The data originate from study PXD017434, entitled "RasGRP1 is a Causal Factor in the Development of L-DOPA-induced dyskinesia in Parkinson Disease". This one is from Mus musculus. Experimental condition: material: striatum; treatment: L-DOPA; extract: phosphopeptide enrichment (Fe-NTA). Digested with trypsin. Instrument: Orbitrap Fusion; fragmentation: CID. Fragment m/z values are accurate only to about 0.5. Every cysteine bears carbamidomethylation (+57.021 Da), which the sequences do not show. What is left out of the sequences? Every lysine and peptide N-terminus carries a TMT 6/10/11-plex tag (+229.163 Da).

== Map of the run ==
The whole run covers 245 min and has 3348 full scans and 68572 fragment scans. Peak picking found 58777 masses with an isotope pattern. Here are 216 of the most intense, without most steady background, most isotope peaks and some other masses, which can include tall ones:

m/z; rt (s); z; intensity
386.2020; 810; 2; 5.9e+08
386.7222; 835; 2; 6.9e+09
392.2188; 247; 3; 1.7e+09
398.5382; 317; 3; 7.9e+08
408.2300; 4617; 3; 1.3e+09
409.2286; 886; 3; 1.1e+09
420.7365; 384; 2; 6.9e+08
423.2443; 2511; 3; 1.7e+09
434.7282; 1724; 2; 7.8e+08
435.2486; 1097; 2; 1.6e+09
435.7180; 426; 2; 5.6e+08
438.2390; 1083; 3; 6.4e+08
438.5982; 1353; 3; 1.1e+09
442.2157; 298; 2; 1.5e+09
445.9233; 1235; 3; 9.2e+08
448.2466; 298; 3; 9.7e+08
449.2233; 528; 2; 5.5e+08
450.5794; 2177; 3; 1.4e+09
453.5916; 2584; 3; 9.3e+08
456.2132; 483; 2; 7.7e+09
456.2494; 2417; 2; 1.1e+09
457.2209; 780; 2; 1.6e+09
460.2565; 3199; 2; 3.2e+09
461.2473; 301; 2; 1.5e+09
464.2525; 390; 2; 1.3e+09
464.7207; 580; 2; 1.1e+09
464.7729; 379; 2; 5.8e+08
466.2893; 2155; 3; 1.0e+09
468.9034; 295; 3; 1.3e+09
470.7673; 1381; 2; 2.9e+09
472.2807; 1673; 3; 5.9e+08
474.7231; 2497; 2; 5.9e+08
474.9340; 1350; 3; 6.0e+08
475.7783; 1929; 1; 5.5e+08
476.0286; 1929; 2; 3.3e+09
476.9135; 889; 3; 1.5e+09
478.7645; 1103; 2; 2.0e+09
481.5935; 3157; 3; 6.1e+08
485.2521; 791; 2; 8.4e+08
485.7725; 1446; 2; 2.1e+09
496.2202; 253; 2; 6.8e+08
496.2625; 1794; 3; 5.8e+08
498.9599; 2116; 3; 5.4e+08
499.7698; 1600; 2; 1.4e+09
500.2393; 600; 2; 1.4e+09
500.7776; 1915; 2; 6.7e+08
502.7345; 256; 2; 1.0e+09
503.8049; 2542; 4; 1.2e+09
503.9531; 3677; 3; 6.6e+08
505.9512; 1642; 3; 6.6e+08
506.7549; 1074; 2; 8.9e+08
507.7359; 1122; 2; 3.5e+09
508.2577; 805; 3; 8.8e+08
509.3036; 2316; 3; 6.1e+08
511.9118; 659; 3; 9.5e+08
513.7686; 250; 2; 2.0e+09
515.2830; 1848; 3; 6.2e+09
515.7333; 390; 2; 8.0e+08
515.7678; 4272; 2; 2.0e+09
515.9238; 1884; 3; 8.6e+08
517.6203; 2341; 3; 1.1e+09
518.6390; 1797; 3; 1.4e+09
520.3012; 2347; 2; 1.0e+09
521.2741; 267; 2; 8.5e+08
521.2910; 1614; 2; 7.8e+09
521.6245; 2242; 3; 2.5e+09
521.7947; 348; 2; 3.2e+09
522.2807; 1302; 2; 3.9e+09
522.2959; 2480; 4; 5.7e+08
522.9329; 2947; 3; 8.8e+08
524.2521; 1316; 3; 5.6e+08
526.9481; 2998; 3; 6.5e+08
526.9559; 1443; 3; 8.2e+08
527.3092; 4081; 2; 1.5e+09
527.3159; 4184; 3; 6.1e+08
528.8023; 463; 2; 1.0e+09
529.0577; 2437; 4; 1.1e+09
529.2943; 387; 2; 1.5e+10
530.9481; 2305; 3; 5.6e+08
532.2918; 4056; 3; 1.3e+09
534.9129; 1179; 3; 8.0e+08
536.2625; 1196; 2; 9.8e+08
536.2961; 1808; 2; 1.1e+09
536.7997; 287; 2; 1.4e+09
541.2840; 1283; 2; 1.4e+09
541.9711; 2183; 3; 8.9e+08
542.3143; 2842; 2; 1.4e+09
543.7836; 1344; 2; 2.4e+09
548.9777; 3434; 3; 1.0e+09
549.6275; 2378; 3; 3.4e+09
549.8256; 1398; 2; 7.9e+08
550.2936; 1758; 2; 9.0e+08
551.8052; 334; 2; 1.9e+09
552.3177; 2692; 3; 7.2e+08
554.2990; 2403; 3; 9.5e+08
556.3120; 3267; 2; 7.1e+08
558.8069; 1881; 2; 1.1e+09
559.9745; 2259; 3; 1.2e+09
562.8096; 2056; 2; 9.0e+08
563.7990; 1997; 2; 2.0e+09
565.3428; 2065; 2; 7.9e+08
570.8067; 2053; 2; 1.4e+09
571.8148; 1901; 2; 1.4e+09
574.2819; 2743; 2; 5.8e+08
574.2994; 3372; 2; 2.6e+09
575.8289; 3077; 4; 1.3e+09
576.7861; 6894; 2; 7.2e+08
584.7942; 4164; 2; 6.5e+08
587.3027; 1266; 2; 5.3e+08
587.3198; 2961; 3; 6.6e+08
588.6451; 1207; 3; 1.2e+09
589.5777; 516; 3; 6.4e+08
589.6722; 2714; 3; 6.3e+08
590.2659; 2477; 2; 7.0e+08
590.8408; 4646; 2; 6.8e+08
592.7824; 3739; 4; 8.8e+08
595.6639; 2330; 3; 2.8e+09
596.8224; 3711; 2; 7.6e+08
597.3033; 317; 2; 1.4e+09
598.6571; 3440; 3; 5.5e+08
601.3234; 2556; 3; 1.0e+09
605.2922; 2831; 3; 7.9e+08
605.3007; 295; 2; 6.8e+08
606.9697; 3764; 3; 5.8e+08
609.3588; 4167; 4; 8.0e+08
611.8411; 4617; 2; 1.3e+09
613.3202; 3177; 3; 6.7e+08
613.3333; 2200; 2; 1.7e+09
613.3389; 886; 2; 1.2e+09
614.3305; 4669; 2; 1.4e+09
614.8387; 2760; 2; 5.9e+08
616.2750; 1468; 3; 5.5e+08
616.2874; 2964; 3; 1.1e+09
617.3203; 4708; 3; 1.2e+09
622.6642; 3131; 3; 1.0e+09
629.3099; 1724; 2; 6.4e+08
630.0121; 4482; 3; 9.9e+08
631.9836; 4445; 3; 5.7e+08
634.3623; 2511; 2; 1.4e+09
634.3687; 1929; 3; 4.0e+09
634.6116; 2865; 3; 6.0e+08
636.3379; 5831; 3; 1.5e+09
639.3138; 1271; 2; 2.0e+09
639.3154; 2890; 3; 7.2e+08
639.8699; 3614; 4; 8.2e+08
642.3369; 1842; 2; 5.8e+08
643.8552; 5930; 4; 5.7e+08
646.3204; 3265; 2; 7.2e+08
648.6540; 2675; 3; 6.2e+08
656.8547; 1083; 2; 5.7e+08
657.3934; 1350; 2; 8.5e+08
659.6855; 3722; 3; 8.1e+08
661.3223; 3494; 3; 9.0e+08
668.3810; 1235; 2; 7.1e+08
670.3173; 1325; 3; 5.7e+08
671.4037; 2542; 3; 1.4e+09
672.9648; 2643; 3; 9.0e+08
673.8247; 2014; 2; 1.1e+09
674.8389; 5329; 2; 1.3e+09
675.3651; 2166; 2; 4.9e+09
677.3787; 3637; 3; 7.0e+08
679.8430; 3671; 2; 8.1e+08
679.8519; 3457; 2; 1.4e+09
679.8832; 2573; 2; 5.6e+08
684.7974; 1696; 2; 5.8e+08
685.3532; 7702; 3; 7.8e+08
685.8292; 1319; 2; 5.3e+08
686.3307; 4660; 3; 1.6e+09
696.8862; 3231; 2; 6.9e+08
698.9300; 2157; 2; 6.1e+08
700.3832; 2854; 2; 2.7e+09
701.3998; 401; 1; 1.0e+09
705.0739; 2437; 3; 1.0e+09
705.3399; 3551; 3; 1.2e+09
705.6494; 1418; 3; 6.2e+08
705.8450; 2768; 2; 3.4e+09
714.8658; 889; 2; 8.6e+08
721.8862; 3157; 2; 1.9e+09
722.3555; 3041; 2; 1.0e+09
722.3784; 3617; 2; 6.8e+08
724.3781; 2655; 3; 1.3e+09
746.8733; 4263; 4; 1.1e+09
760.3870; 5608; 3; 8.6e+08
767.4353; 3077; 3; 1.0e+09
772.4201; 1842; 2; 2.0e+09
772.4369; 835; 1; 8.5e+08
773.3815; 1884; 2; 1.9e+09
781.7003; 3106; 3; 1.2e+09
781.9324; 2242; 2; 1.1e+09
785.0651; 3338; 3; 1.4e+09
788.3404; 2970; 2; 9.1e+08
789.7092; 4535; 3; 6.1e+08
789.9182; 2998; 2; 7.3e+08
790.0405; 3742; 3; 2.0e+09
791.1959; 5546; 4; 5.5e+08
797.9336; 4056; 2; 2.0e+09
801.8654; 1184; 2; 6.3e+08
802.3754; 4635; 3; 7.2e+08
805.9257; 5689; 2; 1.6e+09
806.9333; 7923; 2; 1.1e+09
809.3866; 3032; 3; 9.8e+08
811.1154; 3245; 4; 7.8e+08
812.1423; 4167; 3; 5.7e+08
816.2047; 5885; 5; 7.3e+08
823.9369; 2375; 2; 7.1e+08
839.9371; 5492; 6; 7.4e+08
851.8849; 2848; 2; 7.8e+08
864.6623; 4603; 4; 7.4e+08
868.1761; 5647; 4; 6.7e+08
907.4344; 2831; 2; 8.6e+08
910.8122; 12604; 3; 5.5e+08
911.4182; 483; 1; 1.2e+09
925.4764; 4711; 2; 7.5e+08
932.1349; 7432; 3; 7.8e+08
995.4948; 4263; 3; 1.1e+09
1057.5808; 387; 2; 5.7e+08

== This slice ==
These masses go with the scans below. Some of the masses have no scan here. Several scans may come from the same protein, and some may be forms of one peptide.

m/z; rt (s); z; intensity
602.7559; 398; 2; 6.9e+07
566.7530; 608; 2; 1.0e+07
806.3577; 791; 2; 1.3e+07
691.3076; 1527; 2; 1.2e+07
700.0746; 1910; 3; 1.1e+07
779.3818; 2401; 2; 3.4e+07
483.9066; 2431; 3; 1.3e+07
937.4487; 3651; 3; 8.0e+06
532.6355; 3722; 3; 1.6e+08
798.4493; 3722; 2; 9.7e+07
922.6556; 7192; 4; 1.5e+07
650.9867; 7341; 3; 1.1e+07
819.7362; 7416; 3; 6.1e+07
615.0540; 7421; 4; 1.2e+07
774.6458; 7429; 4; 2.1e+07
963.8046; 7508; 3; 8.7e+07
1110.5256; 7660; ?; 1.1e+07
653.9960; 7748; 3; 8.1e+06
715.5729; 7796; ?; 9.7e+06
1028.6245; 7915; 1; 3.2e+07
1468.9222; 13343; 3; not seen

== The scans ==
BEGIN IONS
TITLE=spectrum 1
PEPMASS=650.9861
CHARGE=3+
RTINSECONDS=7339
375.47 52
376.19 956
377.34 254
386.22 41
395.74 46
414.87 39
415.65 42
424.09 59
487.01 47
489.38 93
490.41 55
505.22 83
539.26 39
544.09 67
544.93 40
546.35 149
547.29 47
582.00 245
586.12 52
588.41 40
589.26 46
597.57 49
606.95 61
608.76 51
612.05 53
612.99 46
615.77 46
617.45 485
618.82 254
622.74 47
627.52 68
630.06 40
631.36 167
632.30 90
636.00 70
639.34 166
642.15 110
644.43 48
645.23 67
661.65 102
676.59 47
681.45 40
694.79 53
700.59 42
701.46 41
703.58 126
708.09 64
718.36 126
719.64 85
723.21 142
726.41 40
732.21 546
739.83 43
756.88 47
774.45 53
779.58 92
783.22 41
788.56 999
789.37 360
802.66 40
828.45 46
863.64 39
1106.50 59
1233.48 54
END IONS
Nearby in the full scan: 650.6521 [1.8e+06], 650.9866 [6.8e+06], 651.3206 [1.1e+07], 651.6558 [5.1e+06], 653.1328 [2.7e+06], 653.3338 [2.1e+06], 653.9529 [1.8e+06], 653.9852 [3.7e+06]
Candidates:
- SS(ph)LEDTYGAGDGLK - 40%
- S(ph)SLEDTYGAGDGLK - 25%
- SSLEDTY(ph)GAGDGLK - 20%
- SSLEDT(ph)YGAGDGLK - 15%
The fragments leave the site open.
Source protein: IQ motif and SEC7 domain-containing protein 2 (Iqsec2, Q5DU25)
Fragment assignments for the first candidate:
376.19 y1+
377.34 y1+ isotope
386.22 b2-H3PO4+
489.38 y2+
505.22 y8++
546.35 y3+
547.29 y3+ isotope
582.00 b8++
617.45 b9++
703.58 b11++
718.36 y5+
723.21 b12-H2O++ or b12-NH3++
732.21 b12++
779.58 b13-H2O++
788.56 b13++
828.45 y7-H2O+
1233.48 b9+

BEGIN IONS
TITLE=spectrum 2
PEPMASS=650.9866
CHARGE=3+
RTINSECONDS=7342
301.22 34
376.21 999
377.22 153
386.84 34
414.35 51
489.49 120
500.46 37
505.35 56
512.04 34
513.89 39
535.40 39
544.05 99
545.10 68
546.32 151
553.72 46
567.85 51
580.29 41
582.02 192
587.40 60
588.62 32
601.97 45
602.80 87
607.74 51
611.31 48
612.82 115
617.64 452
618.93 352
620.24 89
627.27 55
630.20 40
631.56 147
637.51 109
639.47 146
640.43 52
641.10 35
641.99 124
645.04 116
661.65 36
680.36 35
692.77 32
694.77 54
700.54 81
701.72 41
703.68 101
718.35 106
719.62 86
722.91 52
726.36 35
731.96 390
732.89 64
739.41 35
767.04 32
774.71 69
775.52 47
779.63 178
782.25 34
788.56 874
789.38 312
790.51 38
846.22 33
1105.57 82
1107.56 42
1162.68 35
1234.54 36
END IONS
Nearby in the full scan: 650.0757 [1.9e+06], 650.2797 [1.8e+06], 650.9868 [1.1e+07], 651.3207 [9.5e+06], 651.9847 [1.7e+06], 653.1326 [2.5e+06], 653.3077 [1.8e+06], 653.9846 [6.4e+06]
Candidates:
- SS(ph)LEDTYGAGDGLK - 50%
- S(ph)SLEDTYGAGDGLK - 25%
- SSLEDT(ph)YGAGDGLK - 15%
- SSLEDTY(ph)GAGDGLK - 5%
The fragments leave the site open.
Source protein: IQ motif and SEC7 domain-containing protein 2 (Iqsec2, Q5DU25)
Fragment assignments for the first candidate:
376.21 y1+
377.22 y1+ isotope
489.49 y2+
505.35 y8++
546.32 y3+
582.02 b8++
645.04 prec-H2O+++
703.68 b11++
718.35 y5+
726.36 b4+
731.96 b12++
739.41 b13-H3PO4++
788.56 b13++
789.38 y6+
790.51 y6+ isotope

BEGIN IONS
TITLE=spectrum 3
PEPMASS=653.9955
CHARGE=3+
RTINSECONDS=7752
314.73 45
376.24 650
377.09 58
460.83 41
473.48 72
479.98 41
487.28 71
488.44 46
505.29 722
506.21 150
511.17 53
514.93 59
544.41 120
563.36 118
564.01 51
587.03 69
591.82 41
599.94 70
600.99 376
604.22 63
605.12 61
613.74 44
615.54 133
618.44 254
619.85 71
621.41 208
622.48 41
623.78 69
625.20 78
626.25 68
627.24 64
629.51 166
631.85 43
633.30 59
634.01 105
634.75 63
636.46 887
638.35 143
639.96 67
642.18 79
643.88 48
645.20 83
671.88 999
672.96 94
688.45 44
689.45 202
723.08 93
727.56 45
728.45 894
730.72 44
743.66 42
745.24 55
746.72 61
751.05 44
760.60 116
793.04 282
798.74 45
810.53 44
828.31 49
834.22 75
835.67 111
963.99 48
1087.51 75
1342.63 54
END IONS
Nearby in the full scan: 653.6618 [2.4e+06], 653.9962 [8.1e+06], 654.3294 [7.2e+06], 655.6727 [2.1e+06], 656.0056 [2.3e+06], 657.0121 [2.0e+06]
Candidates:
- DTTS(ph)PM(ox)ELAALEK - 65%
- DT(ph)TSPM(ox)ELAALEK - 20%
- DTT(ph)SPM(ox)ELAALEK - 15%
The fragments leave the site open.
Source protein: Phosphofurin acidic cluster sorting protein 1 (Pacs1, Q8K212)
Fragment assignments for the first candidate:
376.24 y1+
377.09 y1+ isotope
487.28 y2-H2O+
505.29 y2+
506.21 y2+ isotope
544.41 b7++
600.99 b8++
618.44 y3+
621.41 prec-H3PO4+++
623.78 y9++
636.46 b9++
671.88 b10++
689.45 y4+
728.45 b11++
760.60 y5+
793.04 b12++
1087.51 b7+
1342.63 b10+

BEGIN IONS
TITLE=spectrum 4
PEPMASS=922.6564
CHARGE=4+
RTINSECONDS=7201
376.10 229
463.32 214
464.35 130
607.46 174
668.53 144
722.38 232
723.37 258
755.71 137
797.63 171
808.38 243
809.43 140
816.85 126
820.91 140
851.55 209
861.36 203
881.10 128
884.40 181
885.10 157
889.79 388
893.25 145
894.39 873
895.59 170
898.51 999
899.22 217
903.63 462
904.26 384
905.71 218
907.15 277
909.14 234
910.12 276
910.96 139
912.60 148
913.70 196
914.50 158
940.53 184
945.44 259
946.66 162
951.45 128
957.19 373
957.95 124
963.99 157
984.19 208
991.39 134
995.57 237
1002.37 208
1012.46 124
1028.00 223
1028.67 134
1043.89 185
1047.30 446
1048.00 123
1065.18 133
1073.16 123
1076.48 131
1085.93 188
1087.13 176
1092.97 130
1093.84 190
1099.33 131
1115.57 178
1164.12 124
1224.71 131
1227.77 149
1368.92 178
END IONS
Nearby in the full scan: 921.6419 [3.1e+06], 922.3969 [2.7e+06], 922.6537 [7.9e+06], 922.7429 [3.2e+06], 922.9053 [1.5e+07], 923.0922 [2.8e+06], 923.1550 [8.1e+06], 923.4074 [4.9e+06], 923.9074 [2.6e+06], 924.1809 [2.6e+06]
Candidates:
- STGVSFWTQDSDENEQERQS(ph)DTEDGSSK - 25%
- STGVSFWTQDSDENEQERQSDT(ph)EDGSSK - 15%
- STGVSFWTQDS(ph)DENEQERQSDTEDGSSK - 15%
- STGVSFWT(ph)QDSDENEQERQSDTEDGSSK - 10%
The fragments leave the site open.
Source protein: Protein phosphatase 1 regulatory subunit 12A (Ppp1r12a, Q9DBR7), if the peptide is right
Fragment assignments for the first candidate:
376.10 y1+
463.32 y2+
607.46 y4+
722.38 y5+
808.38 b6+
809.43 b6+ isotope
851.55 y6+
898.51 prec-H3PO4++++
904.26 y14-H3PO4++
957.19 b15++
1227.77 b19++
1368.92 b21++

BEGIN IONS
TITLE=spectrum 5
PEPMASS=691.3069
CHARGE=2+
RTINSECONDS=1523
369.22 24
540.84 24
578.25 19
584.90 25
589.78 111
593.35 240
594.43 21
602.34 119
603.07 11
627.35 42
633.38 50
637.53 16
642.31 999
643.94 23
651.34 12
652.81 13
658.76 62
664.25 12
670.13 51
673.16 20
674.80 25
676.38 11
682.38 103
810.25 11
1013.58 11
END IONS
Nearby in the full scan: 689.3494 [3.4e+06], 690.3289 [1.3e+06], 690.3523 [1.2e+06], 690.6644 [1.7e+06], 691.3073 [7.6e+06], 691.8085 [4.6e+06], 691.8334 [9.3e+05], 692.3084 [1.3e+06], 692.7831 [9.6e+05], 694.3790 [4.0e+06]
Candidates:
- LRSSAS(ph)ES(ph)R - 20%
- LRS(ph)SASES(ph)R - 10%
- LRS(ph)SAS(ph)ESR - 10%
- LRSS(ph)ASES(ph)R - 10%
The fragments leave the site open.
Source protein: IQ motif and SEC7 domain-containing protein 2 (Iqsec2, Q5DU25), if the peptide is right
Fragment assignments for the first candidate:
642.31 prec-H3PO4++
682.38 prec-H2O++

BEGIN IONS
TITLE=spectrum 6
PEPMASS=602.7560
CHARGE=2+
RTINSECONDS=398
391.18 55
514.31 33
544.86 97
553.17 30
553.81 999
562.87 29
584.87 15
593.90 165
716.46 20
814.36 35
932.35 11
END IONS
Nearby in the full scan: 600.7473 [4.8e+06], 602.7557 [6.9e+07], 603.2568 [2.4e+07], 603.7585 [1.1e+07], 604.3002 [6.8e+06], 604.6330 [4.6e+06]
Candidates:
- TNS(ph)SDSER - 45%
- T(ph)NSSDSER - 30%
- TNSS(ph)DSER - 20%
The fragments leave the site open.
Source protein: Phosphofurin acidic cluster sorting protein 1 (Pacs1, Q8K212)
Fragment assignments for the first candidate:
391.18 y3+
514.31 b3-H3PO4+
553.81 prec-H3PO4++
593.90 prec-H2O++
716.46 b5-H3PO4+
814.36 b5+
932.35 b7-H3PO4+

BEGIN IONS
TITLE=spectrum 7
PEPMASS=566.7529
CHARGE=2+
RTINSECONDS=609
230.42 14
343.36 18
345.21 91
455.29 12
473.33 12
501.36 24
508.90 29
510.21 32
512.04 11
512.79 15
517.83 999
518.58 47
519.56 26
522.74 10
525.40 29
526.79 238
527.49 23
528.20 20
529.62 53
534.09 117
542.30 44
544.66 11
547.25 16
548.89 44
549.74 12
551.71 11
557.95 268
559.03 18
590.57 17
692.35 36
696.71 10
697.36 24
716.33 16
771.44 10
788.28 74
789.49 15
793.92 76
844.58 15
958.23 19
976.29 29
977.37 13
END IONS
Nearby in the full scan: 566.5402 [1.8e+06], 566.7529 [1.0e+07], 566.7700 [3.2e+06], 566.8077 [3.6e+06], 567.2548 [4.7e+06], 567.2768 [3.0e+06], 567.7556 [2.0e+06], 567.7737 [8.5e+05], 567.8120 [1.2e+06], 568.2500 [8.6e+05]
Candidates:
- DGAY(ph)QNR - 95%
Source protein: IQ motif and SEC7 domain-containing protein 2 (Iqsec2, Q5DU25)
Fragment assignments:
345.21 b1+
557.95 prec-H2O++
788.28 y6+

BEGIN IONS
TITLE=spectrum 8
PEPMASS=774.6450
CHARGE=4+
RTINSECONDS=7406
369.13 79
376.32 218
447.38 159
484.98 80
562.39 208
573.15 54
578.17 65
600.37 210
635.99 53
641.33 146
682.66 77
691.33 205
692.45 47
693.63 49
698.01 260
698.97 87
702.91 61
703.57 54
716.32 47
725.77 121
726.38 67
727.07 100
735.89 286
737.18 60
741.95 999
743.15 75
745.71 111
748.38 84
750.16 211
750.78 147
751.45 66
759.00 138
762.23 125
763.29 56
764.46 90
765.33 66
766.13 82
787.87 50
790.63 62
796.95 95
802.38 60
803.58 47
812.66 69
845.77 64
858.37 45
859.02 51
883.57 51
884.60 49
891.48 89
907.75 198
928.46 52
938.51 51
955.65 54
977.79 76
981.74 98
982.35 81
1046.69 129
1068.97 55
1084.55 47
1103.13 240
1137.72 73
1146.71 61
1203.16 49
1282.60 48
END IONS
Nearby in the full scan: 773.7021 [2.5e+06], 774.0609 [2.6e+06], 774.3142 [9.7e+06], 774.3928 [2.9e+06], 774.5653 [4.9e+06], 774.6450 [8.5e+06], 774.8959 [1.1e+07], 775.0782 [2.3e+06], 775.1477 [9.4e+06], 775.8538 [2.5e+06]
Candidates:
- EAAVPEEEGGT(ph)PEKEISIEDAK - 99%
Source protein: Ryanodine receptor 2 (Ryr2, E9Q401)
Fragment assignments:
376.32 y1+
447.38 y2+
562.39 y3+
600.37 b4+
641.33 b11-H3PO4++
691.33 y4+
692.45 y4+ isotope
750.16 prec-H3PO4++++
859.02 y11++
891.48 y6+
955.65 b7+
982.35 b14++
1046.69 b15++
1084.55 b8+
1103.13 b16++
1146.71 b17++
1203.16 b18++

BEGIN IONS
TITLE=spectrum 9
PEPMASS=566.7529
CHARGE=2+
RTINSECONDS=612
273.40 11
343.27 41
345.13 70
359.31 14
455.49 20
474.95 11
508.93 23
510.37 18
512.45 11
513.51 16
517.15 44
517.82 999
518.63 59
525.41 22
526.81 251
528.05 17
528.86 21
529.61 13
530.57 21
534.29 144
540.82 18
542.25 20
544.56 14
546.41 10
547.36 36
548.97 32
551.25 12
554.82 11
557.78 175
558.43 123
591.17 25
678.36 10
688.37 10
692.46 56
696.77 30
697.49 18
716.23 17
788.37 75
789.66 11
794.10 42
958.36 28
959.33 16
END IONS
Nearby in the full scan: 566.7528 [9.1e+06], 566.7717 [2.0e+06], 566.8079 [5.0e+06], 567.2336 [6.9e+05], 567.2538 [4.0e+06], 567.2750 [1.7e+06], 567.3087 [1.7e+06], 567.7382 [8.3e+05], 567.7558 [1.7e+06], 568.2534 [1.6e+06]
Candidates:
- DGAY(ph)QNR - 90%
Source protein: IQ motif and SEC7 domain-containing protein 2 (Iqsec2, Q5DU25)
Fragment assignments:
345.13 b1+
557.78 prec-H2O++
788.37 y6+
958.36 b6+
959.33 b6+ isotope

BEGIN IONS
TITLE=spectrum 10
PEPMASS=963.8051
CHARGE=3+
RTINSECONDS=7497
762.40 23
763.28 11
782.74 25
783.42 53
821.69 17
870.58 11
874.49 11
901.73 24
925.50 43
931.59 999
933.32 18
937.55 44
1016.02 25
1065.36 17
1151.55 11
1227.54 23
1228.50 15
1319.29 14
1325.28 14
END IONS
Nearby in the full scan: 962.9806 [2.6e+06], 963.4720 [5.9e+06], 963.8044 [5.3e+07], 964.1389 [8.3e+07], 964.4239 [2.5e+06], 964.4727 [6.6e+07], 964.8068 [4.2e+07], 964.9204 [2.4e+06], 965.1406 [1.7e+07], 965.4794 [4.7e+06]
Candidates:
- AQNPAYFEGKPAS(ph)LDEGAMAGAR - 90%
Source protein: IQ motif and SEC7 domain-containing protein 2 (Iqsec2, Q5DU25)
Fragment assignments:
762.40 y8+
763.28 y8+ isotope
901.73 b13-H3PO4++
931.59 prec-H3PO4+++
1016.02 b15-H3PO4++
1227.54 y13-H3PO4+

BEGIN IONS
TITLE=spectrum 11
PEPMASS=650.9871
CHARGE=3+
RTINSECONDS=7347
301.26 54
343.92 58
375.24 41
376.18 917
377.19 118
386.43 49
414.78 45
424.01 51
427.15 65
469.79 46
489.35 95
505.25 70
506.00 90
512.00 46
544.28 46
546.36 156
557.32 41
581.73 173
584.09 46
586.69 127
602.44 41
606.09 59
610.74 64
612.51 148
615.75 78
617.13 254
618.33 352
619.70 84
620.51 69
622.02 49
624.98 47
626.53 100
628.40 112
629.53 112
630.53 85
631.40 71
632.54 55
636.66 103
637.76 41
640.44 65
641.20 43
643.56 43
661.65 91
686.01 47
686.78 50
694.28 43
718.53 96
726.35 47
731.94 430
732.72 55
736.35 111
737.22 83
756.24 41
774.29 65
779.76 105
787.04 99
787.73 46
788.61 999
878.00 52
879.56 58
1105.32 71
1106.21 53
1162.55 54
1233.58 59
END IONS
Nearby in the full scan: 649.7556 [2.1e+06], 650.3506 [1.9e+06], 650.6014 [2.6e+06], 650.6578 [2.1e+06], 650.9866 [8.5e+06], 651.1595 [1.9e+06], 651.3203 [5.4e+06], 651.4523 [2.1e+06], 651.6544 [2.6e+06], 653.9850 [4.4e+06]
Candidates:
- SS(ph)LEDTYGAGDGLK - 65%
- S(ph)SLEDTYGAGDGLK - 20%
The fragments leave the site open.
Source protein: IQ motif and SEC7 domain-containing protein 2 (Iqsec2, Q5DU25)
Fragment assignments for the first candidate:
376.18 y1+
377.19 y1+ isotope
424.01 y7++
489.35 y2+
505.25 y8++
546.36 y3+
581.73 b8++
617.13 b9++
618.33 prec-H3PO4+++
628.40 b4-H3PO4+
636.66 b10-H2O++
718.53 y5+
726.35 b4+
731.94 b12++
788.61 b13++
1105.32 b7+
1106.21 b7+ isotope
1162.55 b8+
1233.58 b9+

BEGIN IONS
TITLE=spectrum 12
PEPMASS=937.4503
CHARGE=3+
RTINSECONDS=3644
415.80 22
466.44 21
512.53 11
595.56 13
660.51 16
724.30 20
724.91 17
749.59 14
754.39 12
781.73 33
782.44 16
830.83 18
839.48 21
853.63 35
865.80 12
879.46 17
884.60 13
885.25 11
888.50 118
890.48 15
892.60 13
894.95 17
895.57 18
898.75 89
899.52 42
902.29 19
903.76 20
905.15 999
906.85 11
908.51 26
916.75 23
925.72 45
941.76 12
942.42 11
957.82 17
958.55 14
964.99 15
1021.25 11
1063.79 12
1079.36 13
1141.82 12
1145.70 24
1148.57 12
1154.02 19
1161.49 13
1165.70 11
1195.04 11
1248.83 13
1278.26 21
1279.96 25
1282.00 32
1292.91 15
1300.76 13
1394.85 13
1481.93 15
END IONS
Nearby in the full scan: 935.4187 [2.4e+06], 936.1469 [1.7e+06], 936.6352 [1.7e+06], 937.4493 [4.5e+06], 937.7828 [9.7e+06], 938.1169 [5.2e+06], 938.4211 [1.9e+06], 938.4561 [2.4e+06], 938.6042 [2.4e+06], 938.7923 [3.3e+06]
Candidates:
- LANHDEGS(ph)DDEEEETPKK - 95%
Source protein: Coiled-coil and C2 domain-containing protein 1A (Cc2d1a, Q8K1A6)
Fragment assignments:
415.80 y3++
466.44 y4++
724.30 y8++
781.73 y9++
839.48 y10++
905.15 prec-H3PO4+++

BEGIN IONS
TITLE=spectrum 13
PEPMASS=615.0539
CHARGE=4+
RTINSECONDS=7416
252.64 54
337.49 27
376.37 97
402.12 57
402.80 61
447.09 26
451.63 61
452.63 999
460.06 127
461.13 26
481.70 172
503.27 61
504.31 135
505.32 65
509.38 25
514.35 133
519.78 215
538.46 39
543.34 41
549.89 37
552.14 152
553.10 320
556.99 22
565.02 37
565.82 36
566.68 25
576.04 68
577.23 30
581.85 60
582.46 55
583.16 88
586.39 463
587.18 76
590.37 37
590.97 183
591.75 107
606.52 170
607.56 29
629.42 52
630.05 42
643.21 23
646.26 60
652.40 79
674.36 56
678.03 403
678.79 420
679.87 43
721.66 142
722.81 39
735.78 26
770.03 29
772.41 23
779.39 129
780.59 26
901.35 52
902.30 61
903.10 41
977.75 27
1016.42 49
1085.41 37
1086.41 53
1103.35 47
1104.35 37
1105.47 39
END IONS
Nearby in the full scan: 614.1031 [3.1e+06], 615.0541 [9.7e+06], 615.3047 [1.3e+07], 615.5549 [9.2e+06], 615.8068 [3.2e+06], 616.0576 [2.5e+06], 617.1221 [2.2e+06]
Candidates:
- FDS(ph)LEDSPEEREPLQK - 99%
Source protein: Succinate dehydrogenase assembly factor 4, mitochondrial (Sdhaf4, Q8BTE0)
Fragment assignments:
376.37 y1+
452.63 y9+++
481.70 y10+++
504.31 y2+
519.78 y11+++
552.14 b8-H3PO4++ or b7++
590.97 prec-H3PO4++++
629.42 y8++
674.36 b4-H3PO4+
678.03 y9++
721.66 y10++
772.41 b4+
779.39 y11++
901.35 b5+
1016.42 b6+
1085.41 b7-H2O+
1103.35 b7+
1104.35 b7+ isotope

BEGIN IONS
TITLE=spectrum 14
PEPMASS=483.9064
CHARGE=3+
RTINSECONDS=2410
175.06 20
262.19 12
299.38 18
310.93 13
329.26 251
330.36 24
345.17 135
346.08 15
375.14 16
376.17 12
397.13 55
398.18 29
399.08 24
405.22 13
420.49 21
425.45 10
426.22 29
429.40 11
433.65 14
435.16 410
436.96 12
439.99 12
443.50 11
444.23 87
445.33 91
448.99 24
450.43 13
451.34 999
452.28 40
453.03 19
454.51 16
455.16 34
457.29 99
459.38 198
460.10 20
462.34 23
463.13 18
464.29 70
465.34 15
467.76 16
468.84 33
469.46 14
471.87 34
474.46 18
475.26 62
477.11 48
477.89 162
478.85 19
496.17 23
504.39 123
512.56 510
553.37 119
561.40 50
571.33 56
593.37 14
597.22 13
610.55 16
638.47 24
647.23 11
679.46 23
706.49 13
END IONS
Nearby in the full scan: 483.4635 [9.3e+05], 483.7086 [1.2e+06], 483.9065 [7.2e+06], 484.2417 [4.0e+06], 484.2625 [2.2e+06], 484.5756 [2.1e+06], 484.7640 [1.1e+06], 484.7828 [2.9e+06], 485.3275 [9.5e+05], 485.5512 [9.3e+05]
Candidates:
- DPLGARDS(ph)PGR - 99%
Source protein: IQ motif and SEC7 domain-containing protein 2 (Iqsec2, Q5DU25)
Fragment assignments:
329.26 y3+
345.17 b1+
420.49 b6++
451.34 prec-H3PO4+++
496.17 y4+
504.39 y10-H3PO4++
512.56 b8-H3PO4++
553.37 y10++
638.47 b10++

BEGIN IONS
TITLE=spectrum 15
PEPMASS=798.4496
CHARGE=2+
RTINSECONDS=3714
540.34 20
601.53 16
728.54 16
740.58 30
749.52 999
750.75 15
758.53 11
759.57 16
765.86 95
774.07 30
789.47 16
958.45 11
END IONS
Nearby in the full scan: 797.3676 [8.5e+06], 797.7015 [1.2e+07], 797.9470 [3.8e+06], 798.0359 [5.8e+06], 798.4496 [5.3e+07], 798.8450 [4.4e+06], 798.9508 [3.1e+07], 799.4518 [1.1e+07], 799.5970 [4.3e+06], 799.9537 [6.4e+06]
Candidates:
- QLS(ph)KPLSER - 90%
Source protein: Phosphofurin acidic cluster sorting protein 1 (Pacs1, Q8K212)
Fragment assignments:
540.34 b3-H3PO4+
749.52 prec-H3PO4++

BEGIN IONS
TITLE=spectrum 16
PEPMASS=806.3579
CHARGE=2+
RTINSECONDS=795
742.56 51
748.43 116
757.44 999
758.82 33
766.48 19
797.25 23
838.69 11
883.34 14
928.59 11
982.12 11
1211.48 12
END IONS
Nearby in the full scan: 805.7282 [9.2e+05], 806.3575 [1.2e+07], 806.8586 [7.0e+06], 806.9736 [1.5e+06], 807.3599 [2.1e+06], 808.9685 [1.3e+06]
Candidates:
- GGAGGGPGGS(ph)GGGSSQR - 20%
- GGAGGGPGGSGGGSS(ph)QR - 20%
- GGAGGGPGGSGGGS(ph)SQR - 20%
The fragments leave the site open.
Source protein: Phosphofurin acidic cluster sorting protein 1 (Pacs1, Q8K212), if the peptide is right
Fragment assignments for the first candidate:
757.44 prec-H3PO4++
1211.48 b15-H3PO4+

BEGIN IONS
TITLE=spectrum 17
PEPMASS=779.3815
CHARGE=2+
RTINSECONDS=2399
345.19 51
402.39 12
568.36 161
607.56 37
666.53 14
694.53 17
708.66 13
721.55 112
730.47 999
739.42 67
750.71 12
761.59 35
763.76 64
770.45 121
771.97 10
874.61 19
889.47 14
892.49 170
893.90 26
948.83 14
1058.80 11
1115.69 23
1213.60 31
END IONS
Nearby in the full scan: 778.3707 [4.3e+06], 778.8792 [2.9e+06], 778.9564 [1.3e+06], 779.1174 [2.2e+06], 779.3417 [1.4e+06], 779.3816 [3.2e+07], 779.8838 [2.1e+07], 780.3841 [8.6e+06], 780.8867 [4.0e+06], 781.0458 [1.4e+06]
Candidates:
- DGPS(ph)PTSGSSK - 99%
Source protein: Ryanodine receptor 2 (Ryr2, E9Q401)
Fragment assignments:
345.19 b1+
402.39 b2+
568.36 b4-H3PO4+
607.56 y4+
730.47 prec-H3PO4++
763.76 b5+
770.45 prec-H2O++
874.61 y7-H2O+
892.49 y7+
1058.80 y9-H3PO4+
1115.69 y10-H3PO4+
1213.60 y10+

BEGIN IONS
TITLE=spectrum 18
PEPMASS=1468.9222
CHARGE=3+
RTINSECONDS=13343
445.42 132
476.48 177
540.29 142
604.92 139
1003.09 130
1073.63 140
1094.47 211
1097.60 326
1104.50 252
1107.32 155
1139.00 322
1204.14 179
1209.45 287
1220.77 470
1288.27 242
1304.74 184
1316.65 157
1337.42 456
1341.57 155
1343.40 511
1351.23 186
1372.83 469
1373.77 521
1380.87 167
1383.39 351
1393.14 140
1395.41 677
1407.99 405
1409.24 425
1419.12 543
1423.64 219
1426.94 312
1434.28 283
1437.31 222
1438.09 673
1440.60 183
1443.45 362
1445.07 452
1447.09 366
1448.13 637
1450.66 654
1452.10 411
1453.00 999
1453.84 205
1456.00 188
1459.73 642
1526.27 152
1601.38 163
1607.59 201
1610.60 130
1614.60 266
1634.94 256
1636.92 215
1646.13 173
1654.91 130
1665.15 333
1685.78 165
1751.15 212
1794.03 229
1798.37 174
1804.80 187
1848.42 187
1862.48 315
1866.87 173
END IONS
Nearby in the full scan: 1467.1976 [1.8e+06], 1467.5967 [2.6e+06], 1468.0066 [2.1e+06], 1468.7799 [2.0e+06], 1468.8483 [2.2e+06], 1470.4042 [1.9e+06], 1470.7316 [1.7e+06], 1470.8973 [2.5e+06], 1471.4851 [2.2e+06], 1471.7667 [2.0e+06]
Candidates: unknown

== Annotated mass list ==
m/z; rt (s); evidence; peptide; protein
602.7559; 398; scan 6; TNS(ph)SDSER (site uncertain); Pacs1
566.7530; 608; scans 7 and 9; DGAY(ph)QNR; Iqsec2
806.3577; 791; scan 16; GGAGGGPGGS(ph)GGGSSQR (only a guess); Pacs1, if the peptide is right
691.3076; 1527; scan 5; LRSSAS(ph)ES(ph)R (only a guess); Iqsec2, if the peptide is right
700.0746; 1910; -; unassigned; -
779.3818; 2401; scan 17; DGPS(ph)PTSGSSK; Ryr2
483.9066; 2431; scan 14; DPLGARDS(ph)PGR; Iqsec2
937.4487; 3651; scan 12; LANHDEGS(ph)DDEEEETPKK; Cc2d1a
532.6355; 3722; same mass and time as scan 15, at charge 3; QLS(ph)KPLSER; Pacs1
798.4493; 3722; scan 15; QLS(ph)KPLSER; Pacs1
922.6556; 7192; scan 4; STGVSFWTQDSDENEQERQS(ph)DTEDGSSK (only a guess); Ppp1r12a, if the peptide is right
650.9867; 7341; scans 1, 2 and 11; SS(ph)LEDTYGAGDGLK (site uncertain); Iqsec2
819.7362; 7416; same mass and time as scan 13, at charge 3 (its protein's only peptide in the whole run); FDS(ph)LEDSPEEREPLQK; Sdhaf4 (rests on one peptide)
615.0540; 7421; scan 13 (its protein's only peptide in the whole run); FDS(ph)LEDSPEEREPLQK; Sdhaf4 (rests on one peptide)
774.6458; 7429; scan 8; EAAVPEEEGGT(ph)PEKEISIEDAK; Ryr2
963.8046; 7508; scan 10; AQNPAYFEGKPAS(ph)LDEGAMAGAR; Iqsec2
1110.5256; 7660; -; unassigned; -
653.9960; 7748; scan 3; DTTS(ph)PM(ox)ELAALEK (site uncertain); Pacs1
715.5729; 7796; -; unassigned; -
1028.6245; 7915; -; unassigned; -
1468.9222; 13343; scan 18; unassigned; -

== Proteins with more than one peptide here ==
- Scans 1, 2, 7, 9, 10, 11 and 14: 4 peptides of IQ motif and SEC7 domain-containing protein 2 (Iqsec2, Q5DU25). These scans cover residues 75-85, 120-126, 390-412 and 1113-1126 of its 1478 residues. Scan 5 may belong here too.
- Scans 3, 6 and 15: 3 peptides of Phosphofurin acidic cluster sorting protein 1 (Pacs1, Q8K212). These scans cover residues 425-437 and 515-531 of its 961 residues. Scan 16 may belong here too.
- Scans 8 and 17: 2 peptides of Ryanodine receptor 2 (Ryr2, E9Q401). These scans cover residues 1854-1875 and 2359-2369 of its 4966 residues.